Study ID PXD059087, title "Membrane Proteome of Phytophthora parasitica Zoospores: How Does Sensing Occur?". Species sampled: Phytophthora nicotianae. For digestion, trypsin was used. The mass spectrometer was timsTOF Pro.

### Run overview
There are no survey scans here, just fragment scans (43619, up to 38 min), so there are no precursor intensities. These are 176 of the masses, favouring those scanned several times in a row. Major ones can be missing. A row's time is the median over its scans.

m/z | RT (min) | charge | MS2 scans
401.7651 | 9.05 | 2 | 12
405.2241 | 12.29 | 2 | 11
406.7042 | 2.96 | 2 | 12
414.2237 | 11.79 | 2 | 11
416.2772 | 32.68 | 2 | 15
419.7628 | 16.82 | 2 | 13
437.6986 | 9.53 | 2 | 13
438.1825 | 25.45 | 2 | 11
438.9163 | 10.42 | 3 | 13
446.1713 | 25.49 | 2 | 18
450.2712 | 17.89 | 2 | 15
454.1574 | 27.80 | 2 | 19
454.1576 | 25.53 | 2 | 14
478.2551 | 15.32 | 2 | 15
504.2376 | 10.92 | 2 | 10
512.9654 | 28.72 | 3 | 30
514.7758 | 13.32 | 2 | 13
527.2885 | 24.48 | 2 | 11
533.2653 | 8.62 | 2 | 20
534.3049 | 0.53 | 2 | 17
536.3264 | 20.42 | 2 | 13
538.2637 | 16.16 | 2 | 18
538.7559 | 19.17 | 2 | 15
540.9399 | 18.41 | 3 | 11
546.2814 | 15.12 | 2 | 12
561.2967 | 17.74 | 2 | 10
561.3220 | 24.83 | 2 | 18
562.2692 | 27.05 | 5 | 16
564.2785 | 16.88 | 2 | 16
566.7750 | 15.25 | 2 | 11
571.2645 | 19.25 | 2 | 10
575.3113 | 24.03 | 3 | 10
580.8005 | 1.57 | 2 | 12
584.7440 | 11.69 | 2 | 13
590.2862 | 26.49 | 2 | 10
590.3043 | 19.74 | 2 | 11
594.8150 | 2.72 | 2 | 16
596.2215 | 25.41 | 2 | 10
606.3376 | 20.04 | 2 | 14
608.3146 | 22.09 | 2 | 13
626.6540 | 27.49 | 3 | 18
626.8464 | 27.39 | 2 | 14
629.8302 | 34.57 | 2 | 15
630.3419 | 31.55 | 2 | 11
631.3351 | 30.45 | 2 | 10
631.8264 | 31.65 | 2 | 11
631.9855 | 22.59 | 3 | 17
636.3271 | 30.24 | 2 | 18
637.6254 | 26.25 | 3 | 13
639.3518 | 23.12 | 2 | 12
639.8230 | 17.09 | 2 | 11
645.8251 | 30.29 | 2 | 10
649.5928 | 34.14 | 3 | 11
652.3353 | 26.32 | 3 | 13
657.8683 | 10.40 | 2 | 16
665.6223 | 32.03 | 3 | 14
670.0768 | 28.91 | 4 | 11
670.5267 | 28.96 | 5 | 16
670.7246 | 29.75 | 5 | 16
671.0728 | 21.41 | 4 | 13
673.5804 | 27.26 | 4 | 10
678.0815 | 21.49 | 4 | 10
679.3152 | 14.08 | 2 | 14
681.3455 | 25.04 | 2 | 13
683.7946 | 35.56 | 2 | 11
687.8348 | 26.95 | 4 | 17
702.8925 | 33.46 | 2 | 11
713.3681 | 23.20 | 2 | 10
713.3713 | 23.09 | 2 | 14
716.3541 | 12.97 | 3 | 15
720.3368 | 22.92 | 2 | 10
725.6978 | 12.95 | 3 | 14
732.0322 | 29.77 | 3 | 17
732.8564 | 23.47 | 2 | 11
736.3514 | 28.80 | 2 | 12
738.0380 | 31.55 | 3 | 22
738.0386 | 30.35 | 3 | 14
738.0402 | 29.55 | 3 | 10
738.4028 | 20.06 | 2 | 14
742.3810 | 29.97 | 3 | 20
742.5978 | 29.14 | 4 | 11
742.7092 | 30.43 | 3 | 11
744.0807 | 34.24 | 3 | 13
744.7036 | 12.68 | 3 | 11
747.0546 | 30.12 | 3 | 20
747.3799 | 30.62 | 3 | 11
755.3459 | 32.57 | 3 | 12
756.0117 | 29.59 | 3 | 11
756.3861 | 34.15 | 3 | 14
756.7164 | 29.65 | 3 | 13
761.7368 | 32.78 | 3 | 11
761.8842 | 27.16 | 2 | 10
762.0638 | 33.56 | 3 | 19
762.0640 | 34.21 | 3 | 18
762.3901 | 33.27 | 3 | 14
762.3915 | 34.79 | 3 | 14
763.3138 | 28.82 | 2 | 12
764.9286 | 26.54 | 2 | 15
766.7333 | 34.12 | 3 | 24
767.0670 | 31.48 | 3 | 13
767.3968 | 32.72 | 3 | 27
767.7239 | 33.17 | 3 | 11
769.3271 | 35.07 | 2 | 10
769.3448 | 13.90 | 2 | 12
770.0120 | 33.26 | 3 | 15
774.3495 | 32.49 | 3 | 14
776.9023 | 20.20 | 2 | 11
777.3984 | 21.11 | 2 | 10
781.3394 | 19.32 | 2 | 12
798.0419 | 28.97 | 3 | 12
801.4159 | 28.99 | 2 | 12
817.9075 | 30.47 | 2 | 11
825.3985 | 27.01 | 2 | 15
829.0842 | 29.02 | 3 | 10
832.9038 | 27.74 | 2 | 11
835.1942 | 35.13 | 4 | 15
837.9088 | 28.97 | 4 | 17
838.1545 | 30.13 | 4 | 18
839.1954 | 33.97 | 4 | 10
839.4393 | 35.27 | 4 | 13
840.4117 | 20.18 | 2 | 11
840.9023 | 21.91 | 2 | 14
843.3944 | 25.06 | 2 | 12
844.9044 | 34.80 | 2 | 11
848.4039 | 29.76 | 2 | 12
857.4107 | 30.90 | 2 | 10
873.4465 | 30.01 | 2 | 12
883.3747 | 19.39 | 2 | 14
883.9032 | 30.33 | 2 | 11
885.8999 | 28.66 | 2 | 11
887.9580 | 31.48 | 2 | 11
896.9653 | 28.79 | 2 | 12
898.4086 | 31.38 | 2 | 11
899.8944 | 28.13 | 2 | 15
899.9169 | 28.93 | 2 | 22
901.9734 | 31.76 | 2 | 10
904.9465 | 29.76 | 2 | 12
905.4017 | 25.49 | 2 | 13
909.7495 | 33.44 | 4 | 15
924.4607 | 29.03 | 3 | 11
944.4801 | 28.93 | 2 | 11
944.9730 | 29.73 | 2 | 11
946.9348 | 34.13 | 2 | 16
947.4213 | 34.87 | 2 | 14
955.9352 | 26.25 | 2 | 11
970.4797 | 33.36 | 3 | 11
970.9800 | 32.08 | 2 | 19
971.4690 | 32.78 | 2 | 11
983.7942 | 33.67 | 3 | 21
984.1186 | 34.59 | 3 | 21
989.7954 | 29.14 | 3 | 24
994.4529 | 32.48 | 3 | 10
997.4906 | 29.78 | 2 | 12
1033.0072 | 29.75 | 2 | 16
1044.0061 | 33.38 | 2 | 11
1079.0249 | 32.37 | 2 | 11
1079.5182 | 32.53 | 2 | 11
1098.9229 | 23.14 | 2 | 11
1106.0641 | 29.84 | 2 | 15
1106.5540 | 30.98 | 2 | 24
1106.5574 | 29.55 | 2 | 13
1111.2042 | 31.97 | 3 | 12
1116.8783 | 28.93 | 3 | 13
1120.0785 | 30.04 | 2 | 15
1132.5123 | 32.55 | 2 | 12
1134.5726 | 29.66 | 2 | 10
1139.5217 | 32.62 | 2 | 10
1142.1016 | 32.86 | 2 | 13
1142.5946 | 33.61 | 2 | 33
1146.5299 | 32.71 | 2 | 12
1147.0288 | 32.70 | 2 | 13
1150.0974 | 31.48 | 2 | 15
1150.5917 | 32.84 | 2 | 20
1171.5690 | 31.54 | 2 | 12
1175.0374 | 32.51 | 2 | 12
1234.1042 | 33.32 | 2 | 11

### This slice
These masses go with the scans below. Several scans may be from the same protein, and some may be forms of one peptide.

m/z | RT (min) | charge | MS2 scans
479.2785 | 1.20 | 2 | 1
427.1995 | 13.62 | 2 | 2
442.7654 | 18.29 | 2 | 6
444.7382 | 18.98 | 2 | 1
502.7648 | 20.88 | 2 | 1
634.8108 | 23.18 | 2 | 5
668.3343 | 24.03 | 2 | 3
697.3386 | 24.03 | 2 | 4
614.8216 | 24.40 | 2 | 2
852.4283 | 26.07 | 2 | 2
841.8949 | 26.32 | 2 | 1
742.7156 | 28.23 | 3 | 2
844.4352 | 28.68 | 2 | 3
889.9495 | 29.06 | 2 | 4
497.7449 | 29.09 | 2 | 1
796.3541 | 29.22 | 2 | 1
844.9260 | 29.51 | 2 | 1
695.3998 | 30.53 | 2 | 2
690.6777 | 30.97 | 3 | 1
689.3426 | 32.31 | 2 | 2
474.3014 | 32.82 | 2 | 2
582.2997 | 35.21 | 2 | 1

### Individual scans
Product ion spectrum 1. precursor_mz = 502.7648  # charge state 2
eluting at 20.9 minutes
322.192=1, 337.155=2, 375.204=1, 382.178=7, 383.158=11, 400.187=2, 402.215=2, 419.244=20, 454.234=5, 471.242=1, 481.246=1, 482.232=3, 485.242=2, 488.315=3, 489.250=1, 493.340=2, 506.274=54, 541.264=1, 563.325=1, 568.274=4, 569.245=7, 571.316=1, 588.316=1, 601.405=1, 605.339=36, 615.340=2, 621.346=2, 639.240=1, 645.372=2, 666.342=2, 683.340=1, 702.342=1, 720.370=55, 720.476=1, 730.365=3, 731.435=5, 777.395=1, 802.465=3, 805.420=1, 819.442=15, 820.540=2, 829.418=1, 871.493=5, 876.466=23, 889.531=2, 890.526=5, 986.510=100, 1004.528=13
Proposed sequence: QGVDVSPFR
Est. probability: 99%
Protein: 40S ribosomal protein (AM587_10004493, W2ILR9)
Explained peaks:
322.192=1 "y2", 337.155=2 "unassigned", 375.204=1 "unassigned", 382.178=7 "b4-H2O", 383.158=11 "b4-NH3", 400.187=2 "b4", 402.215=2 "y3-NH3", 419.244=20 "y3", 454.234=5 "unassigned", 471.242=1 "unassigned", 481.246=1 "b5-H2O", 482.232=3 "b5-NH3", 485.242=2 "unassigned", 488.315=3 "unassigned", 489.250=1 "y4-NH3", 493.340=2 "unassigned", 506.274=54 "y4", 541.264=1 "unassigned", 563.325=1 "unassigned", 568.274=4 "b6-H2O", 569.245=7 "unassigned", 571.316=1 "unassigned", 588.316=1 "y5-NH3", 601.405=1 "unassigned", 605.339=36 "y5", 615.340=2 "unassigned", 621.346=2 "unassigned", 639.240=1 "unassigned", 645.372=2 "unassigned", 666.342=2 "unassigned", 683.340=1 "b7", 702.342=1 "unassigned", 720.370=55 "y6", 720.476=1 "unassigned", 730.365=3 "unassigned", 731.435=5 "unassigned", 777.395=1 "unassigned", 802.465=3 "unassigned", 805.420=1 "unassigned", 819.442=15 "y7", 820.540=2 "unassigned", 829.418=1 "unassigned", 871.493=5 "unassigned", 876.466=23 "y8", 889.531=2 "unassigned", 890.526=5 "unassigned", 986.510=100 "unassigned", 1004.528=13 "precursor"

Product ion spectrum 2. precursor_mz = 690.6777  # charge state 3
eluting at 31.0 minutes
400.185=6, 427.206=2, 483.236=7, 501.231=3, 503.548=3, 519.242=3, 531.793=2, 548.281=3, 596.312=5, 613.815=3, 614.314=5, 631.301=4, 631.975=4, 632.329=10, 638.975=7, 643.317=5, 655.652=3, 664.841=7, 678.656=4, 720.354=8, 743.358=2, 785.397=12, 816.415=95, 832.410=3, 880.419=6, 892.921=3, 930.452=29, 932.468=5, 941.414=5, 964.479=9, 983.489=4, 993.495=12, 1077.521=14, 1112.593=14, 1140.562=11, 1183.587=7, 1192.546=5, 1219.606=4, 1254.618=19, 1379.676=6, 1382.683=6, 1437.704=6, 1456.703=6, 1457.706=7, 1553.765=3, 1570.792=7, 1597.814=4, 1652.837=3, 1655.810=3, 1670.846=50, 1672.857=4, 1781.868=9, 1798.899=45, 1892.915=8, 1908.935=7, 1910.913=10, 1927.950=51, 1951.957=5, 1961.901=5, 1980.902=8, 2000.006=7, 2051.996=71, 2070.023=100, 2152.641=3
Proposed sequence: AAEQTLEHLFNPSLEQDK
Est. probability: 99%
Protein: Uncharacterized protein (L914_05312, W2JF38)
Explained peaks:
400.185=6 "b4", 427.206=2 "unassigned", 483.236=7 "unassigned", 501.231=3 "b5", 503.548=3 "unassigned", 519.242=3 "y4", 531.793=2 "unassigned", 548.281=3 "unassigned", 596.312=5 "b6-H2O", 613.815=3 "unassigned", 614.314=5 "b6", 631.301=4 "unassigned", 631.975=4 "unassigned", 632.329=10 "y5", 638.975=7 "unassigned", 643.317=5 "y16+++", 655.652=3 "unassigned", 664.841=7 "unassigned", 678.656=4 "unassigned", 720.354=8 "y12-NH3++", 743.358=2 "b7", 785.397=12 "y13++", 816.415=95 "y7", 832.410=3 "b15-NH3++", 880.419=6 "b8", 892.921=3 "unassigned", 930.452=29 "y8", 932.468=5 "unassigned", 941.414=5 "unassigned", 964.479=9 "y16++", 983.489=4 "unassigned", 993.495=12 "b9", 1077.521=14 "y9", 1112.593=14 "unassigned", 1140.562=11 "b10", 1183.587=7 "unassigned", 1192.546=5 "unassigned", 1219.606=4 "unassigned", 1254.618=19 "b11", 1379.676=6 "unassigned", 1382.683=6 "unassigned", 1437.704=6 "unassigned", 1456.703=6 "y12", 1457.706=7 "y12 M+1", 1553.765=3 "unassigned", 1570.792=7 "unassigned", 1597.814=4 "unassigned", 1652.837=3 "y14-H2O", 1655.810=3 "unassigned", 1670.846=50 "y14", 1672.857=4 "unassigned", 1781.868=9 "y15-NH3", 1798.899=45 "y15", 1892.915=8 "unassigned", 1908.935=7 "unassigned", 1910.913=10 "y16-NH3", 1927.950=51 "y16", 1951.957=5 "unassigned", 1961.901=5 "unassigned", 1980.902=8 "unassigned", 2000.006=7 "unassigned", 2051.996=71 "unassigned", 2070.023=100 "precursor", 2152.641=3 "unassigned"

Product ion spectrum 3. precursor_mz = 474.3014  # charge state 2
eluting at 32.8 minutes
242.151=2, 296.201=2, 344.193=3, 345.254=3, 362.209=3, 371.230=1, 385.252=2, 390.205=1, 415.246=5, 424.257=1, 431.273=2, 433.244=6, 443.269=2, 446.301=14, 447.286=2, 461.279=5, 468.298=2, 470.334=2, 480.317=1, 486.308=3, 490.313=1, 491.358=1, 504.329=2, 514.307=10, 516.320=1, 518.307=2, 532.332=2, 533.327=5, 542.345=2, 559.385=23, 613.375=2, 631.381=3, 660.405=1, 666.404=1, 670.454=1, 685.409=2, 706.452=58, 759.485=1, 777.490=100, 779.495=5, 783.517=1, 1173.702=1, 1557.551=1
Proposed sequence: GLAFLTVVK
Est. probability: 99%
Protein: Uncharacterized protein (L914_05312, W2JF38)
Explained peaks:
242.151=2 "b3", 296.201=2 "unassigned", 344.193=3 "unassigned", 345.254=3 "y3", 362.209=3 "int. FLT", 371.230=1 "unassigned", 385.252=2 "unassigned", 390.205=1 "unassigned", 415.246=5 "unassigned", 424.257=1 "unassigned", 431.273=2 "unassigned", 433.244=6 "int. AFLT", 443.269=2 "unassigned", 446.301=14 "y4", 447.286=2 "unassigned", 461.279=5 "int. FLTV", 468.298=2 "unassigned", 470.334=2 "unassigned", 480.317=1 "unassigned", 486.308=3 "unassigned", 490.313=1 "unassigned", 491.358=1 "unassigned", 504.329=2 "unassigned", 514.307=10 "unassigned", 516.320=1 "unassigned", 518.307=2 "unassigned", 532.332=2 "unassigned", 533.327=5 "unassigned", 542.345=2 "unassigned", 559.385=23 "y5", 613.375=2 "unassigned", 631.381=3 "unassigned", 660.405=1 "unassigned", 666.404=1 "unassigned", 670.454=1 "unassigned", 685.409=2 "unassigned", 706.452=58 "y6", 759.485=1 "y7-H2O", 777.490=100 "y7", 779.495=5 "unassigned", 783.517=1 "unassigned", 1173.702=1 "unassigned", 1557.551=1 "unassigned"

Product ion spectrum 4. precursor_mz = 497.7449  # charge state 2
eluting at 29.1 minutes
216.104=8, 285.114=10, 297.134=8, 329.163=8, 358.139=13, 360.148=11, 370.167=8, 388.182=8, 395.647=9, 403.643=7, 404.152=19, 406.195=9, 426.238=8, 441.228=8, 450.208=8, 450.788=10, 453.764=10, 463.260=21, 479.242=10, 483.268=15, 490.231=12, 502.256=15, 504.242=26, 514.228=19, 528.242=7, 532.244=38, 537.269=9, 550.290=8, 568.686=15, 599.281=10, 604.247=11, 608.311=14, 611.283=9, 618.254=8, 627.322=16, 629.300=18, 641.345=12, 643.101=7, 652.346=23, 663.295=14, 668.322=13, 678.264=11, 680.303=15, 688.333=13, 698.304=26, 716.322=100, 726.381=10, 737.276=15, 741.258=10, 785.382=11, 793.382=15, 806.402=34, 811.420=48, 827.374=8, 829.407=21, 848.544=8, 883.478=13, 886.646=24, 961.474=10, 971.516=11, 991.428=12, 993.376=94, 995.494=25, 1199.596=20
Proposed sequence: STGAAGSPSLF
Est. probability: 99%
Protein: Uncharacterized protein (L914_05312, W2JF38)
Explained peaks:
216.104=8 "unassigned", 285.114=10 "unassigned", 297.134=8 "unassigned", 329.163=8 "unassigned", 358.139=13 "unassigned", 360.148=11 "unassigned", 370.167=8 "b5-H2O", 388.182=8 "b5", 395.647=9 "unassigned", 403.643=7 "unassigned", 404.152=19 "unassigned", 406.195=9 "unassigned", 426.238=8 "unassigned", 441.228=8 "unassigned", 450.208=8 "unassigned", 450.788=10 "unassigned", 453.764=10 "unassigned", 463.260=21 "y4", 479.242=10 "unassigned", 483.268=15 "unassigned", 490.231=12 "unassigned", 502.256=15 "unassigned", 504.242=26 "a7", 514.228=19 "b7-H2O", 528.242=7 "unassigned", 532.244=38 "b7", 537.269=9 "unassigned", 550.290=8 "y5", 568.686=15 "unassigned", 599.281=10 "unassigned", 604.247=11 "unassigned", 608.311=14 "unassigned", 611.283=9 "b8-H2O", 618.254=8 "unassigned", 627.322=16 "unassigned", 629.300=18 "b8", 641.345=12 "unassigned", 643.101=7 "unassigned", 652.346=23 "unassigned", 663.295=14 "unassigned", 668.322=13 "unassigned", 678.264=11 "unassigned", 680.303=15 "unassigned", 688.333=13 "a9", 698.304=26 "b9-H2O", 716.322=100 "b9", 726.381=10 "unassigned", 737.276=15 "unassigned", 741.258=10 "unassigned", 785.382=11 "unassigned", 793.382=15 "unassigned", 806.402=34 "y9", 811.420=48 "unassigned", 827.374=8 "unassigned", 829.407=21 "b10", 848.544=8 "unassigned", 883.478=13 "unassigned", 886.646=24 "unassigned", 961.474=10 "unassigned", 971.516=11 "unassigned", 991.428=12 "unassigned", 993.376=94 "unassigned", 995.494=25 "unassigned", 1199.596=20 "unassigned"

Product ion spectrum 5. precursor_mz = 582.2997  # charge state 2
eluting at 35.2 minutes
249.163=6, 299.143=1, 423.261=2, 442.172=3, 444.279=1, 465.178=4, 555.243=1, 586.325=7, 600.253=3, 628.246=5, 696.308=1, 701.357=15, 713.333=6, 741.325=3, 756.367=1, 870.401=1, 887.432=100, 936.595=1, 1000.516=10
Proposed sequence: YIWDYYLK
Est. probability: 90%
Protein: Uncharacterized protein (L914_05312, W2JF38)
Explained peaks:
249.163=6 "a2", 299.143=1 "unassigned", 423.261=2 "y3", 442.172=3 "unassigned", 444.279=1 "unassigned", 465.178=4 "int. WDY", 555.243=1 "int. DYYL", 586.325=7 "y4", 600.253=3 "unassigned", 628.246=5 "int. WDYY", 696.308=1 "unassigned", 701.357=15 "y5", 713.333=6 "a5", 741.325=3 "b5", 756.367=1 "unassigned", 870.401=1 "y6-NH3", 887.432=100 "y6", 936.595=1 "unassigned", 1000.516=10 "y7"

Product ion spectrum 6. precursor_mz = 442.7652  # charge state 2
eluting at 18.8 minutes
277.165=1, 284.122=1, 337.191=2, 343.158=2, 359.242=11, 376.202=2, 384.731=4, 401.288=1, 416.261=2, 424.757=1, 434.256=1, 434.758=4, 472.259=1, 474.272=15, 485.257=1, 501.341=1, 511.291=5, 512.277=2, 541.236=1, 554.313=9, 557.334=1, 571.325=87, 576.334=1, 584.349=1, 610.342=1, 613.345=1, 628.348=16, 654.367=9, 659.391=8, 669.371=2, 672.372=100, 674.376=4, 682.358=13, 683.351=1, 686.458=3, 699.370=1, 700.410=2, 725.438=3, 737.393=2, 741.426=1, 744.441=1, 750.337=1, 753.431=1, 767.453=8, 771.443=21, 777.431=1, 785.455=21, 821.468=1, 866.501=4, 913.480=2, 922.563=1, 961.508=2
Proposed sequence: VLTPDALR
Est. probability: 99%
Protein: Malate synthase (AM587_10013195, A0A0W8AY68)
Explained peaks:
277.165=1 "y5-H2O++", 284.122=1 "unassigned", 337.191=2 "unassigned", 343.158=2 "unassigned", 359.242=11 "y3", 376.202=2 "unassigned", 384.731=4 "unassigned", 401.288=1 "unassigned", 416.261=2 "unassigned", 424.757=1 "unassigned", 434.256=1 "precursor-NH3++", 434.758=4 "unassigned", 472.259=1 "unassigned", 474.272=15 "y4", 485.257=1 "unassigned", 501.341=1 "unassigned", 511.291=5 "unassigned", 512.277=2 "unassigned", 541.236=1 "unassigned", 554.313=9 "unassigned", 557.334=1 "unassigned", 571.325=87 "y5", 576.334=1 "unassigned", 584.349=1 "unassigned", 610.342=1 "unassigned", 613.345=1 "unassigned", 628.348=16 "unassigned", 654.367=9 "y6-H2O", 659.391=8 "unassigned", 669.371=2 "unassigned", 672.372=100 "y6", 674.376=4 "unassigned", 682.358=13 "unassigned", 683.351=1 "unassigned", 686.458=3 "unassigned", 699.370=1 "unassigned", 700.410=2 "unassigned", 725.438=3 "unassigned", 737.393=2 "unassigned", 741.426=1 "unassigned", 744.441=1 "unassigned", 750.337=1 "unassigned", 753.431=1 "unassigned", 767.453=8 "y7-H2O", 771.443=21 "unassigned", 777.431=1 "unassigned", 785.455=21 "y7", 821.468=1 "unassigned", 866.501=4 "unassigned", 913.480=2 "unassigned", 922.563=1 "unassigned", 961.508=2 "unassigned"

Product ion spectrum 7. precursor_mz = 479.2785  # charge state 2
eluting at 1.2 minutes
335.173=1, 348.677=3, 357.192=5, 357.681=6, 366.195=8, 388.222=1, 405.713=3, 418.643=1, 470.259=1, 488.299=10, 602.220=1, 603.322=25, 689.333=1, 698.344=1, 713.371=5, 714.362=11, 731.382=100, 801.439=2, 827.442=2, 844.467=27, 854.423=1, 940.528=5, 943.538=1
Proposed sequence: LLQDANKR
Est. probability: 99%
Protein: Uncharacterized protein (L914_05312, W2JF38)
Explained peaks:
335.173=1 "unassigned", 348.677=3 "unassigned", 357.192=5 "y6-H2O++", 357.681=6 "y6-NH3++", 366.195=8 "y6++", 388.222=1 "unassigned", 405.713=3 "unassigned", 418.643=1 "unassigned", 470.259=1 "b4", 488.299=10 "y4", 602.220=1 "unassigned", 603.322=25 "y5", 689.333=1 "unassigned", 698.344=1 "unassigned", 713.371=5 "y6-H2O", 714.362=11 "y6-NH3", 731.382=100 "y6", 801.439=2 "unassigned", 827.442=2 "y7-NH3", 844.467=27 "y7", 854.423=1 "unassigned", 940.528=5 "unassigned", 943.538=1 "unassigned"

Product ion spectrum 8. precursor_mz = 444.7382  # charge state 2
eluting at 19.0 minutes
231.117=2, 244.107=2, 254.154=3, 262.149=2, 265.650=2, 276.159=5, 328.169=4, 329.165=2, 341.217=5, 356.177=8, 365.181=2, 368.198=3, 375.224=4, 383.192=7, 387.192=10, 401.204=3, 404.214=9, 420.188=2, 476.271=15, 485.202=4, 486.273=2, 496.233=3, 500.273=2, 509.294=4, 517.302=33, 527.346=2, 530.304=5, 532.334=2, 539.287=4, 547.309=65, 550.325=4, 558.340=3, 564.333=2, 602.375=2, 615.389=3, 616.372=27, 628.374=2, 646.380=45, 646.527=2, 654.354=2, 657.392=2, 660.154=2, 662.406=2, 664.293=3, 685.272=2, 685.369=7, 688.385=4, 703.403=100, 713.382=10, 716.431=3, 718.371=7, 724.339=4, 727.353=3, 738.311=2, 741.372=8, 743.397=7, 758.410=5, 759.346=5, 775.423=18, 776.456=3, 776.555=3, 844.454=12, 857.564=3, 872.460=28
Proposed sequence: [+42.0106]-AEVATEVK
Est. probability: 85%
Protein: 40S ribosomal protein (AM587_10004493, W2ILR9)
Explained peaks:
231.117=2 "unassigned", 244.107=2 "unassigned", 254.154=3 "unassigned", 262.149=2 "unassigned", 265.650=2 "unassigned", 276.159=5 "unassigned", 328.169=4 "unassigned", 329.165=2 "unassigned", 341.217=5 "unassigned", 356.177=8 "unassigned", 365.181=2 "unassigned", 368.198=3 "unassigned", 375.224=4 "y3", 383.192=7 "unassigned", 387.192=10 "unassigned", 401.204=3 "int. EVAT", 404.214=9 "unassigned", 420.188=2 "unassigned", 476.271=15 "y4", 485.202=4 "unassigned", 486.273=2 "unassigned", 496.233=3 "unassigned", 500.273=2 "unassigned", 509.294=4 "unassigned", 517.302=33 "unassigned", 527.346=2 "unassigned", 530.304=5 "unassigned", 532.334=2 "unassigned", 539.287=4 "unassigned", 547.309=65 "y5", 550.325=4 "unassigned", 558.340=3 "unassigned", 564.333=2 "unassigned", 602.375=2 "unassigned", 615.389=3 "unassigned", 616.372=27 "unassigned", 628.374=2 "y6-H2O", 646.380=45 "y6", 646.527=2 "unassigned", 654.354=2 "unassigned", 657.392=2 "unassigned", 660.154=2 "unassigned", 662.406=2 "unassigned", 664.293=3 "unassigned", 685.272=2 "unassigned", 685.369=7 "unassigned", 688.385=4 "unassigned", 703.403=100 "unassigned", 713.382=10 "unassigned", 716.431=3 "unassigned", 718.371=7 "unassigned", 724.339=4 "unassigned", 727.353=3 "unassigned", 738.311=2 "unassigned", 741.372=8 "unassigned", 743.397=7 "unassigned", 758.410=5 "unassigned", 759.346=5 "unassigned", 775.423=18 "y7", 776.456=3 "unassigned", 776.555=3 "unassigned", 844.454=12 "unassigned", 857.564=3 "unassigned", 872.460=28 "unassigned"

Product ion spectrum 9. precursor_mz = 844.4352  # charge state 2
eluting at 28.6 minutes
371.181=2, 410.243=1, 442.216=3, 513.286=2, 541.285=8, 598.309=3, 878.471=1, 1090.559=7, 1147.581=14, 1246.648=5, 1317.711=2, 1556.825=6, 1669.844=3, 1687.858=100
Proposed sequence: MPAAAVGPDVQVVYDR
Est. probability: 90%
Protein: Uncharacterized protein (L914_05312, W2JF38)
Explained peaks:
371.181=2 "b4", 410.243=1 "int. PAAAV", 442.216=3 "b5", 513.286=2 "a6", 541.285=8 "b6", 598.309=3 "b7", 878.471=1 "y7", 1090.559=7 "y9", 1147.581=14 "y10", 1246.648=5 "y11", 1317.711=2 "y12", 1556.825=6 "y15", 1669.844=3 "unassigned", 1687.858=100 "precursor"

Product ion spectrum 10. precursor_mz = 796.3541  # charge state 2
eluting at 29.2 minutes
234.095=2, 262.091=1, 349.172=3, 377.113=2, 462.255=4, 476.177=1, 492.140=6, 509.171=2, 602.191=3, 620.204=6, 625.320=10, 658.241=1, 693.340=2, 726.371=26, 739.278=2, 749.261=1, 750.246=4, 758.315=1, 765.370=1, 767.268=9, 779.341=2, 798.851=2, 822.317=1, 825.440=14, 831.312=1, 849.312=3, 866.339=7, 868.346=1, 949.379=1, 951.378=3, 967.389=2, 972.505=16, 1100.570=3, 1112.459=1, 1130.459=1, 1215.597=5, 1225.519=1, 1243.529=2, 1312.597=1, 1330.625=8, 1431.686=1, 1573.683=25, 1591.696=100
Proposed sequence: C[+57.0215]TDDQFVTYLDSK
Est. probability: 99%
Protein: Uncharacterized protein (L914_05312, W2JF38)
Explained peaks:
234.095=2 "a2", 262.091=1 "b2", 349.172=3 "y3", 377.113=2 "b3", 462.255=4 "y4", 476.177=1 "unassigned", 492.140=6 "b4", 509.171=2 "unassigned", 602.191=3 "b5-H2O", 620.204=6 "b5", 625.320=10 "y5", 658.241=1 "unassigned", 693.340=2 "unassigned", 726.371=26 "y6", 739.278=2 "a6", 749.261=1 "b6-H2O", 750.246=4 "b6-NH3", 758.315=1 "unassigned", 765.370=1 "unassigned", 767.268=9 "b6", 779.341=2 "unassigned", 798.851=2 "unassigned", 822.317=1 "unassigned", 825.440=14 "y7", 831.312=1 "unassigned", 849.312=3 "b7-NH3", 866.339=7 "b7", 868.346=1 "unassigned", 949.379=1 "b8-H2O", 951.378=3 "unassigned", 967.389=2 "b8", 972.505=16 "y8", 1100.570=3 "y9", 1112.459=1 "b9-H2O", 1130.459=1 "b9", 1215.597=5 "y10", 1225.519=1 "b10-H2O", 1243.529=2 "b10", 1312.597=1 "y11-H2O", 1330.625=8 "y11", 1431.686=1 "y12", 1573.683=25 "unassigned", 1591.696=100 "precursor"

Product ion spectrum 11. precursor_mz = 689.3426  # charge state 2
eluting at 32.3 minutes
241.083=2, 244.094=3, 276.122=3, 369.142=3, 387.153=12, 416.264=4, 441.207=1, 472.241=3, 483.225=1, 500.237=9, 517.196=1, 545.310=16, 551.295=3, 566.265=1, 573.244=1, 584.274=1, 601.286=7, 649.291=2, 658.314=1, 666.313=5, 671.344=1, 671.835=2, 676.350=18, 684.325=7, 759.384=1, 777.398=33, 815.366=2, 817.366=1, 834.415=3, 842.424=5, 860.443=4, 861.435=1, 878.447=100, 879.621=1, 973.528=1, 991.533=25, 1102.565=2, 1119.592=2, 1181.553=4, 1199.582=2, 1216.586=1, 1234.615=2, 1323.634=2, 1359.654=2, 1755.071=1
Proposed sequence: [+42.0106]-TDQITTMEGAIR
Est. probability: 99%
Protein: Uncharacterized protein (L914_05312, W2JF38)
Explained peaks:
241.083=2 "b2-H2O", 244.094=3 "int. DQ", 276.122=3 "unassigned", 369.142=3 "b3-H2O", 387.153=12 "b3", 416.264=4 "y4", 441.207=1 "unassigned", 472.241=3 "a4", 483.225=1 "unassigned", 500.237=9 "b4", 517.196=1 "unassigned", 545.310=16 "y5", 551.295=3 "y10-H2O++", 566.265=1 "unassigned", 573.244=1 "unassigned", 584.274=1 "unassigned", 601.286=7 "b5", 649.291=2 "unassigned", 658.314=1 "unassigned", 666.313=5 "unassigned", 671.344=1 "unassigned", 671.835=2 "unassigned", 676.350=18 "y6", 684.325=7 "b6-H2O", 759.384=1 "y7-H2O", 777.398=33 "y7", 815.366=2 "b7-H2O", 817.366=1 "unassigned", 834.415=3 "unassigned", 842.424=5 "unassigned", 860.443=4 "y8-H2O", 861.435=1 "unassigned", 878.447=100 "y8", 879.621=1 "unassigned", 973.528=1 "y9-H2O", 991.533=25 "y9", 1102.565=2 "y10-NH3", 1119.592=2 "y10", 1181.553=4 "unassigned", 1199.582=2 "unassigned", 1216.586=1 "unassigned", 1234.615=2 "y11", 1323.634=2 "unassigned", 1359.654=2 "unassigned", 1755.071=1 "unassigned"

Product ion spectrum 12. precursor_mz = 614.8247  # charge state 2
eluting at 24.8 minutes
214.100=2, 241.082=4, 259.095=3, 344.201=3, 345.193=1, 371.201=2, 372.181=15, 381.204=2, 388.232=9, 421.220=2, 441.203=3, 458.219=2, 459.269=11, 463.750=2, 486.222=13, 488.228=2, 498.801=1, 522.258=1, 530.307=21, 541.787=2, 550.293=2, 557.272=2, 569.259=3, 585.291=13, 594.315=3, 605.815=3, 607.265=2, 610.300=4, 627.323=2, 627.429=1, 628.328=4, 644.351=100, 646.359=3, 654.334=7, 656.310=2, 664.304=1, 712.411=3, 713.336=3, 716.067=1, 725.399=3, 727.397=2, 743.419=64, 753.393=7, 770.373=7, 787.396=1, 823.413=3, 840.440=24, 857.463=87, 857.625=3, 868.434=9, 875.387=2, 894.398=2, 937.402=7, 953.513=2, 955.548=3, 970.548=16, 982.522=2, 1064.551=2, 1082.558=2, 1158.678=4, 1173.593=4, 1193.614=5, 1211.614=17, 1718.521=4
Proposed sequence: [+42.0106]-SELNVNAANVR
Est. probability: 99%
Protein: Malate synthase (AM587_10013195, A0A0W8AY68)
Explained peaks:
214.100=2 "unassigned", 241.082=4 "b2-H2O", 259.095=3 "b2", 344.201=3 "unassigned", 345.193=1 "unassigned", 371.201=2 "unassigned", 372.181=15 "b3", 381.204=2 "unassigned", 388.232=9 "y3", 421.220=2 "unassigned", 441.203=3 "unassigned", 458.219=2 "unassigned", 459.269=11 "y4", 463.750=2 "unassigned", 486.222=13 "b4", 488.228=2 "unassigned", 498.801=1 "unassigned", 522.258=1 "unassigned", 530.307=21 "y5", 541.787=2 "y10-NH3++", 550.293=2 "unassigned", 557.272=2 "unassigned", 569.259=3 "unassigned", 585.291=13 "b5", 594.315=3 "unassigned", 605.815=3 "precursor-H2O++", 607.265=2 "unassigned", 610.300=4 "unassigned", 627.323=2 "y6-NH3", 627.429=1 "unassigned", 628.328=4 "unassigned", 644.351=100 "y6", 646.359=3 "unassigned", 654.334=7 "unassigned", 656.310=2 "unassigned", 664.304=1 "unassigned", 712.411=3 "unassigned", 713.336=3 "unassigned", 716.067=1 "unassigned", 725.399=3 "unassigned", 727.397=2 "unassigned", 743.419=64 "y7", 753.393=7 "unassigned", 770.373=7 "b7", 787.396=1 "unassigned", 823.413=3 "unassigned", 840.440=24 "y8-NH3", 857.463=87 "y8", 857.625=3 "unassigned", 868.434=9 "unassigned", 875.387=2 "unassigned", 894.398=2 "unassigned", 937.402=7 "unassigned", 953.513=2 "y9-NH3", 955.548=3 "unassigned", 970.548=16 "y9", 982.522=2 "unassigned", 1064.551=2 "unassigned", 1082.558=2 "y10-NH3", 1158.678=4 "unassigned", 1173.593=4 "unassigned", 1193.614=5 "unassigned", 1211.614=17 "unassigned", 1718.521=4 "unassigned"

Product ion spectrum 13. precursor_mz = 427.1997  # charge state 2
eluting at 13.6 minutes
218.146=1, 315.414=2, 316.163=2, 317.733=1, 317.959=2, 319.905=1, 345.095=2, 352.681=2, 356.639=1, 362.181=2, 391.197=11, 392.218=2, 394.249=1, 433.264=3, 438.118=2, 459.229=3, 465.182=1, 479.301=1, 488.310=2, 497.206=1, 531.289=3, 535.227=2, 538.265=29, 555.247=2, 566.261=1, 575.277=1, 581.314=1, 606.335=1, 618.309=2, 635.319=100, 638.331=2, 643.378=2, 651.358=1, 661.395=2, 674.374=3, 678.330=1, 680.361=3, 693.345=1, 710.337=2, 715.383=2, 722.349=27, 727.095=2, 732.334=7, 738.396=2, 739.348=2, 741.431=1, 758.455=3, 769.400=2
Proposed sequence: MSPFTDR
Est. probability: 70%
Protein: Uncharacterized protein (L914_05312, W2JF38), if the peptide is right
Explained peaks:
218.146=1 "unassigned", 315.414=2 "unassigned", 316.163=2 "unassigned", 317.733=1 "unassigned", 317.959=2 "unassigned", 319.905=1 "unassigned", 345.095=2 "unassigned", 352.681=2 "unassigned", 356.639=1 "unassigned", 362.181=2 "unassigned", 391.197=11 "y3", 392.218=2 "unassigned", 394.249=1 "unassigned", 433.264=3 "unassigned", 438.118=2 "unassigned", 459.229=3 "unassigned", 465.182=1 "unassigned", 479.301=1 "unassigned", 488.310=2 "unassigned", 497.206=1 "unassigned", 531.289=3 "unassigned", 535.227=2 "unassigned", 538.265=29 "y4", 555.247=2 "unassigned", 566.261=1 "unassigned", 575.277=1 "unassigned", 581.314=1 "unassigned", 606.335=1 "unassigned", 618.309=2 "unassigned", 635.319=100 "y5", 638.331=2 "unassigned", 643.378=2 "unassigned", 651.358=1 "unassigned", 661.395=2 "unassigned", 674.374=3 "unassigned", 678.330=1 "unassigned", 680.361=3 "unassigned", 693.345=1 "unassigned", 710.337=2 "unassigned", 715.383=2 "unassigned", 722.349=27 "y6", 727.095=2 "unassigned", 732.334=7 "unassigned", 738.396=2 "unassigned", 739.348=2 "unassigned", 741.431=1 "unassigned", 758.455=3 "unassigned", 769.400=2 "unassigned"

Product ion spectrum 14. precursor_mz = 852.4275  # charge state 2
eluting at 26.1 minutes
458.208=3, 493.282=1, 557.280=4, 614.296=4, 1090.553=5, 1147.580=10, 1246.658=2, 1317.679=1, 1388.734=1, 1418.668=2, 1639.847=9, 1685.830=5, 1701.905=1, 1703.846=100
Against scan 9, this peptide measures about 15.98 Da heavier. Recurring here: that scan's y9, y10 and y11. Moved by the same mass: that scan's b5 to 458.208, b6 to 557.280, b7 to 614.296.
Proposed sequence: M[+15.9949]PAAAVGPDVQVVYDR
Est. probability: 90%
Protein: Uncharacterized protein (L914_05312, W2JF38)
Explained peaks:
458.208=3 "b5", 493.282=1 "b6-CH4SO", 557.280=4 "b6", 614.296=4 "b7", 1090.553=5 "y9", 1147.580=10 "y10", 1246.658=2 "y11", 1317.679=1 "y12", 1388.734=1 "y13", 1418.668=2 "unassigned", 1639.847=9 "unassigned", 1685.830=5 "unassigned", 1701.905=1 "unassigned", 1703.846=100 "precursor"

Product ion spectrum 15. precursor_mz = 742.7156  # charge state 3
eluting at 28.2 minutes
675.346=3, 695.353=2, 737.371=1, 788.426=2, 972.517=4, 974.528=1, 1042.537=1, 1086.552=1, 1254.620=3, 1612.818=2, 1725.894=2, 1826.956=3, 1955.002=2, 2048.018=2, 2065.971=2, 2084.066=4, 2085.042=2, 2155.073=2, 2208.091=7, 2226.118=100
Compared with scan 2, the neutral mass is about 156.11 Da heavier. Shared peaks include scan 2's b11. Moved by the same mass: scan 2's y4 to 675.346 (y5 here), y5 to 788.426 (y6 here), y7 to 972.517 (y8 here), y8 to 1086.552 (y9 here), y12 to 1612.818 (y13 here).
Proposed sequence: AAEQTLEHLFNPSLEQDKR
Est. probability: 99%
Protein: Uncharacterized protein (L914_05312, W2JF38)
Explained peaks:
675.346=3 "y5", 695.353=2 "y17+++", 737.371=1 "unassigned", 788.426=2 "y6", 972.517=4 "y8", 974.528=1 "unassigned", 1042.537=1 "y17++", 1086.552=1 "y9", 1254.620=3 "b11", 1612.818=2 "y13", 1725.894=2 "y14", 1826.956=3 "y15", 1955.002=2 "y16", 2048.018=2 "unassigned", 2065.971=2 "unassigned", 2084.066=4 "y17", 2085.042=2 "unassigned", 2155.073=2 "y18", 2208.091=7 "unassigned", 2226.118=100 "precursor"

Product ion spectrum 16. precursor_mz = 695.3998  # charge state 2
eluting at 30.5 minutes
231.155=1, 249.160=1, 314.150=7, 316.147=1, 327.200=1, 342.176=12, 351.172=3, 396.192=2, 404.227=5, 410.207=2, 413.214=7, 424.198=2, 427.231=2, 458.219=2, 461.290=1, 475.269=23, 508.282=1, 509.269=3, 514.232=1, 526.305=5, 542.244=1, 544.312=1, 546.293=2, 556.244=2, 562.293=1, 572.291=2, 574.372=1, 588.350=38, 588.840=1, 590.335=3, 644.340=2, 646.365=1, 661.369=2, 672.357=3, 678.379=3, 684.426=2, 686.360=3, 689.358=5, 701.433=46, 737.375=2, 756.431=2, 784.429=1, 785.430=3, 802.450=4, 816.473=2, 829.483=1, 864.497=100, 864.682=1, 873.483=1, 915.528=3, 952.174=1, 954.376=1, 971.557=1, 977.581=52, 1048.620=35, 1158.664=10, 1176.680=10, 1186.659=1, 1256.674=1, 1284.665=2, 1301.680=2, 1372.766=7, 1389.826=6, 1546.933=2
Proposed sequence: VNQALYLIATGAR
Est. probability: 99%
Protein: 40S ribosomal protein (AM587_10004493, W2ILR9)
Explained peaks:
231.155=1 "unassigned", 249.160=1 "unassigned", 314.150=7 "unassigned", 316.147=1 "unassigned", 327.200=1 "unassigned", 342.176=12 "b3", 351.172=3 "unassigned", 396.192=2 "b4-NH3", 404.227=5 "y4", 410.207=2 "unassigned", 413.214=7 "b4", 424.198=2 "unassigned", 427.231=2 "int. NQAL", 458.219=2 "unassigned", 461.290=1 "unassigned", 475.269=23 "y5", 508.282=1 "b5-H2O", 509.269=3 "b5-NH3", 514.232=1 "unassigned", 526.305=5 "b5", 542.244=1 "unassigned", 544.312=1 "unassigned", 546.293=2 "unassigned", 556.244=2 "unassigned", 562.293=1 "unassigned", 572.291=2 "unassigned", 574.372=1 "unassigned", 588.350=38 "y6", 588.840=1 "y11++", 590.335=3 "unassigned", 644.340=2 "unassigned", 646.365=1 "unassigned", 661.369=2 "a6", 672.357=3 "unassigned", 678.379=3 "unassigned", 684.426=2 "unassigned", 686.360=3 "unassigned", 689.358=5 "b6", 701.433=46 "y7", 737.375=2 "unassigned", 756.431=2 "unassigned", 784.429=1 "b7-H2O", 785.430=3 "b7-NH3", 802.450=4 "b7", 816.473=2 "unassigned", 829.483=1 "unassigned", 864.497=100 "y8", 864.682=1 "unassigned", 873.483=1 "unassigned", 915.528=3 "b8", 952.174=1 "unassigned", 954.376=1 "unassigned", 971.557=1 "unassigned", 977.581=52 "y9", 1048.620=35 "y10", 1158.664=10 "y11-H2O", 1176.680=10 "y11", 1186.659=1 "unassigned", 1256.674=1 "unassigned", 1284.665=2 "unassigned", 1301.680=2 "unassigned", 1372.766=7 "unassigned", 1389.826=6 "unassigned", 1546.933=2 "unassigned"

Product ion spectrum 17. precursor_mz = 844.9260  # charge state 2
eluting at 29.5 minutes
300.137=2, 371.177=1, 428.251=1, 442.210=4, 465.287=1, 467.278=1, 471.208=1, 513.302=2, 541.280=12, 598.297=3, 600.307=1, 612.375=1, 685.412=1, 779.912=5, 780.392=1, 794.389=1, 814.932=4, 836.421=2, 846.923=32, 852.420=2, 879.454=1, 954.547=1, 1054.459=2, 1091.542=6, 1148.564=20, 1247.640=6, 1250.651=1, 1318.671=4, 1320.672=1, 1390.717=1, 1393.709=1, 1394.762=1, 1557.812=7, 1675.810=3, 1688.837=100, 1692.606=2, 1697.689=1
Relative to scan 9, this peptide measures about 0.98 Da heavier. Shared peaks include that scan's b4, b5, b6 and b7. Moved by the same mass: that scan's y7 to 879.454, y9 to 1091.542, y10 to 1148.564, y11 to 1247.640, y12 to 1318.671.
Proposed sequence: MPAAAVGPDVQ[+0.9840]VVYDR
Est. probability: 90%
Protein: Uncharacterized protein (L914_05312, W2JF38)
Explained peaks:
300.137=2 "b3", 371.177=1 "b4", 428.251=1 "unassigned", 442.210=4 "b5", 465.287=1 "unassigned", 467.278=1 "unassigned", 471.208=1 "unassigned", 513.302=2 "unassigned", 541.280=12 "b6", 598.297=3 "b7", 600.307=1 "unassigned", 612.375=1 "unassigned", 685.412=1 "unassigned", 779.912=5 "unassigned", 780.392=1 "y6", 794.389=1 "unassigned", 814.932=4 "unassigned", 836.421=2 "precursor-NH3++", 846.923=32 "unassigned", 852.420=2 "unassigned", 879.454=1 "y7", 954.547=1 "unassigned", 1054.459=2 "unassigned", 1091.542=6 "y9", 1148.564=20 "y10", 1247.640=6 "y11", 1250.651=1 "unassigned", 1318.671=4 "y12", 1320.672=1 "unassigned", 1390.717=1 "unassigned", 1393.709=1 "unassigned", 1394.762=1 "unassigned", 1557.812=7 "y15", 1675.810=3 "unassigned", 1688.837=100 "precursor", 1692.606=2 "unassigned", 1697.689=1 "unassigned"

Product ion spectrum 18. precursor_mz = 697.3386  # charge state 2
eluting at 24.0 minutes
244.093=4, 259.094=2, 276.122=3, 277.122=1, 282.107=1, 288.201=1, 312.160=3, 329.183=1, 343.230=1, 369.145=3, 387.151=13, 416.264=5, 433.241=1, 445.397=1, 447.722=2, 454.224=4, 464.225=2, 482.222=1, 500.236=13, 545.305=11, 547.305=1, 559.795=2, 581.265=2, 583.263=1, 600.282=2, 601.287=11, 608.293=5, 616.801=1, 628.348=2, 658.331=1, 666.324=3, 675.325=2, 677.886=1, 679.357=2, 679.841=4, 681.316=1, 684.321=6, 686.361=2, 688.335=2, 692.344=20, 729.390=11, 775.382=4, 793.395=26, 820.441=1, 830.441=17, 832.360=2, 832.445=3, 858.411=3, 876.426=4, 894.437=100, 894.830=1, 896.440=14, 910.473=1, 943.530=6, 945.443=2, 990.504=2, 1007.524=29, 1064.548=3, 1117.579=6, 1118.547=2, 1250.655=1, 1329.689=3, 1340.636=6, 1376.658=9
Compared with scan 11, this peptide measures about 15.99 Da heavier. Recurring here: scan 11's b3, b4, b5, y4 and y5. Moved by the same mass: scan 11's y6 to 692.344, y7 to 793.395, y8 to 894.437, y9 to 1007.524.
Proposed sequence: [+42.0106]-TDQITTM[+15.9949]EGAIR
Est. probability: 99%
Protein: Uncharacterized protein (L914_05312, W2JF38)
Explained peaks:
244.093=4 "int. DQ", 259.094=2 "b2", 276.122=3 "unassigned", 277.122=1 "unassigned", 282.107=1 "unassigned", 288.201=1 "y2", 312.160=3 "unassigned", 329.183=1 "unassigned", 343.230=1 "unassigned", 369.145=3 "b3-H2O", 387.151=13 "b3", 416.264=5 "y4", 433.241=1 "unassigned", 445.397=1 "unassigned", 447.722=2 "y8++", 454.224=4 "unassigned", 464.225=2 "unassigned", 482.222=1 "b4-H2O", 500.236=13 "b4", 545.305=11 "y5", 547.305=1 "unassigned", 559.795=2 "unassigned", 581.265=2 "unassigned", 583.263=1 "unassigned", 600.282=2 "unassigned", 601.287=11 "b5", 608.293=5 "unassigned", 616.801=1 "y11-H2O++", 628.348=2 "y6-CH4SO", 658.331=1 "unassigned", 666.324=3 "unassigned", 675.325=2 "y6-NH3", 677.886=1 "unassigned", 679.357=2 "unassigned", 679.841=4 "unassigned", 681.316=1 "unassigned", 684.321=6 "b6-H2O", 686.361=2 "unassigned", 688.335=2 "precursor-H2O++", 692.344=20 "y6", 729.390=11 "y7-CH4SO", 775.382=4 "y7-H2O", 793.395=26 "y7", 820.441=1 "unassigned", 830.441=17 "y8-CH4SO", 832.360=2 "unassigned", 832.445=3 "unassigned", 858.411=3 "unassigned", 876.426=4 "y8-H2O", 894.437=100 "y8", 894.830=1 "unassigned", 896.440=14 "unassigned", 910.473=1 "unassigned", 943.530=6 "y9-CH4SO", 945.443=2 "unassigned", 990.504=2 "y9-NH3", 1007.524=29 "y9", 1064.548=3 "unassigned", 1117.579=6 "y10-H2O", 1118.547=2 "y10-NH3", 1250.655=1 "unassigned", 1329.689=3 "unassigned", 1340.636=6 "unassigned", 1376.658=9 "unassigned"

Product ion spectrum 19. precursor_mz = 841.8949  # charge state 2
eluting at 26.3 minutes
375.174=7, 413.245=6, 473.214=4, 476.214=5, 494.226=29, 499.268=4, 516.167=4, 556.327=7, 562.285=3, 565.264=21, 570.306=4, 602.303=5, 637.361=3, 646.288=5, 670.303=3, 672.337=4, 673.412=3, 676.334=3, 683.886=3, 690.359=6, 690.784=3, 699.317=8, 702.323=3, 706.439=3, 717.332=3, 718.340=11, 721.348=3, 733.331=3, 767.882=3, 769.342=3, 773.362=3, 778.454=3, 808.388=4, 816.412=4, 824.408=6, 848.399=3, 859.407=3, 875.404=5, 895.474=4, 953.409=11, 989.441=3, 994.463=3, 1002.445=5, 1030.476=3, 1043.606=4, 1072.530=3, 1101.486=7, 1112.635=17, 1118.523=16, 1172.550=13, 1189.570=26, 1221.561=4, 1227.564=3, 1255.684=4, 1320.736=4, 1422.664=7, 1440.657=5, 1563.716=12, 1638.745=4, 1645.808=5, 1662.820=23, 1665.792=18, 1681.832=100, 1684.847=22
Proposed sequence: AAGANANFSASGVAPNYT
Est. probability: 90%
Protein: Uncharacterized protein (L914_05312, W2JF38)
Explained peaks:
375.174=7 "unassigned", 413.245=6 "unassigned", 473.214=4 "unassigned", 476.214=5 "y4-H2O", 494.226=29 "y4", 499.268=4 "unassigned", 516.167=4 "unassigned", 556.327=7 "unassigned", 562.285=3 "unassigned", 565.264=21 "y5", 570.306=4 "unassigned", 602.303=5 "unassigned", 637.361=3 "unassigned", 646.288=5 "unassigned", 670.303=3 "unassigned", 672.337=4 "unassigned", 673.412=3 "unassigned", 676.334=3 "unassigned", 683.886=3 "unassigned", 690.359=6 "unassigned", 690.784=3 "unassigned", 699.317=8 "b8-H2O", 702.323=3 "unassigned", 706.439=3 "unassigned", 717.332=3 "b8", 718.340=11 "unassigned", 721.348=3 "y7", 733.331=3 "unassigned", 767.882=3 "unassigned", 769.342=3 "unassigned", 773.362=3 "unassigned", 778.454=3 "unassigned", 808.388=4 "y8", 816.412=4 "unassigned", 824.408=6 "unassigned", 848.399=3 "unassigned", 859.407=3 "unassigned", 875.404=5 "b10", 895.474=4 "unassigned", 953.409=11 "unassigned", 989.441=3 "unassigned", 994.463=3 "unassigned", 1002.445=5 "unassigned", 1030.476=3 "unassigned", 1043.606=4 "unassigned", 1072.530=3 "unassigned", 1101.486=7 "b13-NH3", 1112.635=17 "unassigned", 1118.523=16 "b13", 1172.550=13 "b14-NH3", 1189.570=26 "b14", 1221.561=4 "unassigned", 1227.564=3 "y12", 1255.684=4 "unassigned", 1320.736=4 "unassigned", 1422.664=7 "unassigned", 1440.657=5 "unassigned", 1563.716=12 "b17", 1638.745=4 "unassigned", 1645.808=5 "unassigned", 1662.820=23 "unassigned", 1665.792=18 "unassigned", 1681.832=100 "unassigned", 1684.847=22 "unassigned"

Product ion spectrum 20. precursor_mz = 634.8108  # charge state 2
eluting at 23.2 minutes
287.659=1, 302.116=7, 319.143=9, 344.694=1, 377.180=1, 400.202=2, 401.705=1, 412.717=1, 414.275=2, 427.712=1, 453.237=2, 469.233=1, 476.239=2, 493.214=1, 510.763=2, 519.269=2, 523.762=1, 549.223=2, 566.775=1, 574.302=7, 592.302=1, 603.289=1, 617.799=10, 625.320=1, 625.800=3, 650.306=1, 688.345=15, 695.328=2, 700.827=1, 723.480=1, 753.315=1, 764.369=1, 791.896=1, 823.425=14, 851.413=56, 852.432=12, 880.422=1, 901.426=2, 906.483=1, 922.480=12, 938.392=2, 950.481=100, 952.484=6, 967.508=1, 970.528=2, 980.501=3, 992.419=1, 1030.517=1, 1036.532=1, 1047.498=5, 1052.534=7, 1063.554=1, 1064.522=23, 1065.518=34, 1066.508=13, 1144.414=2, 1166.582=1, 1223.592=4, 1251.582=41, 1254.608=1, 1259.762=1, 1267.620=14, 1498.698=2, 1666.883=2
Proposed sequence: no confident match

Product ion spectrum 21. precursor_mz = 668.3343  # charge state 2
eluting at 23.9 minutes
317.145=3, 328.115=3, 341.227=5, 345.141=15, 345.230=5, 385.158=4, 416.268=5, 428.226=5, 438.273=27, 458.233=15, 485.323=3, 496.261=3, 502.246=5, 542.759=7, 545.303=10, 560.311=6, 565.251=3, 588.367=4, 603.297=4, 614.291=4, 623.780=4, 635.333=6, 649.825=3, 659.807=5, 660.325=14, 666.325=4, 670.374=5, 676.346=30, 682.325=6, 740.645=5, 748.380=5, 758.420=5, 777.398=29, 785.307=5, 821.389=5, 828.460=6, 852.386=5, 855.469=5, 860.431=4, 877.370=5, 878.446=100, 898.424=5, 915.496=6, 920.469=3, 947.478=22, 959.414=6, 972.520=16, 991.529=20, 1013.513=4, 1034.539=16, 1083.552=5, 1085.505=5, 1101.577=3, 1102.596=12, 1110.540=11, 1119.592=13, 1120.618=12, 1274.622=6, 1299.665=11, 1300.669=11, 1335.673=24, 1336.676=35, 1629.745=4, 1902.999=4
Against scan 11, this peptide measures about 42.02 Da lighter. Shared peaks include scan 11's y4, y5, y6, y7, y8, y9 and y10. Shifted by that mass: that scan's b3 to 345.141.
Proposed sequence: TDQITTMEGAIR
Est. probability: 99%
Protein: Uncharacterized protein (L914_05312, W2JF38)
Explained peaks:
317.145=3 "a3", 328.115=3 "b3-NH3", 341.227=5 "unassigned", 345.141=15 "b3", 345.230=5 "unassigned", 385.158=4 "unassigned", 416.268=5 "y4", 428.226=5 "unassigned", 438.273=27 "unassigned", 458.233=15 "b4", 485.323=3 "unassigned", 496.261=3 "y9++", 502.246=5 "unassigned", 542.759=7 "unassigned", 545.303=10 "y5", 560.311=6 "unassigned", 565.251=3 "unassigned", 588.367=4 "unassigned", 603.297=4 "unassigned", 614.291=4 "unassigned", 623.780=4 "unassigned", 635.333=6 "unassigned", 649.825=3 "unassigned", 659.807=5 "precursor-NH3++", 660.325=14 "b6", 666.325=4 "unassigned", 670.374=5 "unassigned", 676.346=30 "y6", 682.325=6 "unassigned", 740.645=5 "unassigned", 748.380=5 "unassigned", 758.420=5 "unassigned", 777.398=29 "y7", 785.307=5 "unassigned", 821.389=5 "unassigned", 828.460=6 "unassigned", 852.386=5 "unassigned", 855.469=5 "unassigned", 860.431=4 "y8-H2O", 877.370=5 "unassigned", 878.446=100 "y8", 898.424=5 "unassigned", 915.496=6 "unassigned", 920.469=3 "unassigned", 947.478=22 "unassigned", 959.414=6 "b9-H2O", 972.520=16 "unassigned", 991.529=20 "y9", 1013.513=4 "unassigned", 1034.539=16 "unassigned", 1083.552=5 "unassigned", 1085.505=5 "unassigned", 1101.577=3 "y10-H2O", 1102.596=12 "unassigned", 1110.540=11 "unassigned", 1119.592=13 "y10", 1120.618=12 "unassigned", 1274.622=6 "unassigned", 1299.665=11 "unassigned", 1300.669=11 "unassigned", 1335.673=24 "precursor", 1336.676=35 "precursor M+1", 1629.745=4 "unassigned", 1902.999=4 "unassigned"

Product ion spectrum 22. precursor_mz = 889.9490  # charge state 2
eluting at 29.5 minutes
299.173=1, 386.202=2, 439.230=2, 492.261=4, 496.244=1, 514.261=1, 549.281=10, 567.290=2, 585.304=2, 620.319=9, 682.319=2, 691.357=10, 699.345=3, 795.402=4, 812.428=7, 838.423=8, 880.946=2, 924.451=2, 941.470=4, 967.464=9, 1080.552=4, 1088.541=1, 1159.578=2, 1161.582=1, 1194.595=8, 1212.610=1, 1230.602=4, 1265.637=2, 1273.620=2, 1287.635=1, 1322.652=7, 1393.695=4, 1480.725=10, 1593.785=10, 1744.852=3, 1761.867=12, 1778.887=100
Proposed sequence: GQLSAGANLEFAAGPYGR
Est. probability: 99%
Protein: Uncharacterized protein (L914_05312, W2JF38)
Explained peaks:
299.173=1 "b3", 386.202=2 "b4", 439.230=2 "b5-H2O", 492.261=4 "y4", 496.244=1 "unassigned", 514.261=1 "b6", 549.281=10 "y5", 567.290=2 "b7-H2O", 585.304=2 "b7", 620.319=9 "y6", 682.319=2 "b8-NH3", 691.357=10 "y7", 699.345=3 "b8", 795.402=4 "b9-NH3", 812.428=7 "b9", 838.423=8 "y8", 880.946=2 "precursor-H2O++", 924.451=2 "b10-NH3", 941.470=4 "b10", 967.464=9 "y9", 1080.552=4 "y10", 1088.541=1 "b11", 1159.578=2 "b12", 1161.582=1 "unassigned", 1194.595=8 "y11", 1212.610=1 "b13-H2O", 1230.602=4 "b13", 1265.637=2 "y12", 1273.620=2 "unassigned", 1287.635=1 "b14", 1322.652=7 "y13", 1393.695=4 "y14", 1480.725=10 "y15", 1593.785=10 "y16", 1744.852=3 "unassigned", 1761.867=12 "unassigned", 1778.887=100 "precursor"

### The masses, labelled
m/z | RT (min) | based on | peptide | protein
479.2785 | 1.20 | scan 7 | LLQDANKR | Uncharacterized protein (W2JF38)
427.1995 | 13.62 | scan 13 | MSPFTDR (uncertain) | Uncharacterized protein (W2JF38), if the peptide is right
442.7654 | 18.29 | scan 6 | VLTPDALR | Malate synthase (A0A0W8AY68)
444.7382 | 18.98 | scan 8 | [+42.0106]-AEVATEVK | 40S ribosomal protein (W2ILR9)
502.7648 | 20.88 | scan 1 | QGVDVSPFR | 40S ribosomal protein (W2ILR9)
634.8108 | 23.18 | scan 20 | not assigned | -
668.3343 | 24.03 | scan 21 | TDQITTMEGAIR | Uncharacterized protein (W2JF38)
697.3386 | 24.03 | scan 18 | [+42.0106]-TDQITTM[+15.9949]EGAIR | Uncharacterized protein (W2JF38)
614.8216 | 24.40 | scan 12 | [+42.0106]-SELNVNAANVR | Malate synthase (A0A0W8AY68)
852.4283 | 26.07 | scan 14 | M[+15.9949]PAAAVGPDVQVVYDR | Uncharacterized protein (W2JF38)
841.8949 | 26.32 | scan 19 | AAGANANFSASGVAPNYT | Uncharacterized protein (W2JF38)
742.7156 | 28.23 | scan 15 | AAEQTLEHLFNPSLEQDKR | Uncharacterized protein (W2JF38)
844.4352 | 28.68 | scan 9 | MPAAAVGPDVQVVYDR | Uncharacterized protein (W2JF38)
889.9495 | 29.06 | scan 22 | GQLSAGANLEFAAGPYGR | Uncharacterized protein (W2JF38)
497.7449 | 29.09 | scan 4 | STGAAGSPSLF | Uncharacterized protein (W2JF38)
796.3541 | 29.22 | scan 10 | C[+57.0215]TDDQFVTYLDSK | Uncharacterized protein (W2JF38)
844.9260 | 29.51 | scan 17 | MPAAAVGPDVQ[+0.9840]VVYDR | Uncharacterized protein (W2JF38)
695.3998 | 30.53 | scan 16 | VNQALYLIATGAR | 40S ribosomal protein (W2ILR9)
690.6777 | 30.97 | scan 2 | AAEQTLEHLFNPSLEQDK | Uncharacterized protein (W2JF38)
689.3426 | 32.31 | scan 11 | [+42.0106]-TDQITTMEGAIR | Uncharacterized protein (W2JF38)
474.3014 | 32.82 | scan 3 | GLAFLTVVK | Uncharacterized protein (W2JF38)
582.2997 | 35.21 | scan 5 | YIWDYYLK | Uncharacterized protein (W2JF38)

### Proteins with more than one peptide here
- Scans 1, 8 and 16: 3 peptides of 40S ribosomal protein (AM587_10004493, W2ILR9). These scans cover residues 2-9, 129-137 and 139-151 of its 196 residues.
- Scans 2, 3, 4, 5, 7, 9, 10, 11, 14, 15, 17, 18, 19, 21 and 22: 11 peptides of Uncharacterized protein (L914_05312, W2JF38). These scans cover residues 2-32, 43-51, 115-150, 233-248, 277-289, 305-312, 314-321 and 332-342 of its 342 residues. Scan 13 may belong here too.
- Scans 6 and 12: 2 peptides of Malate synthase (AM587_10013195, A0A0W8AY68). These scans cover residues 2-12 and 24-31 of its 535 residues.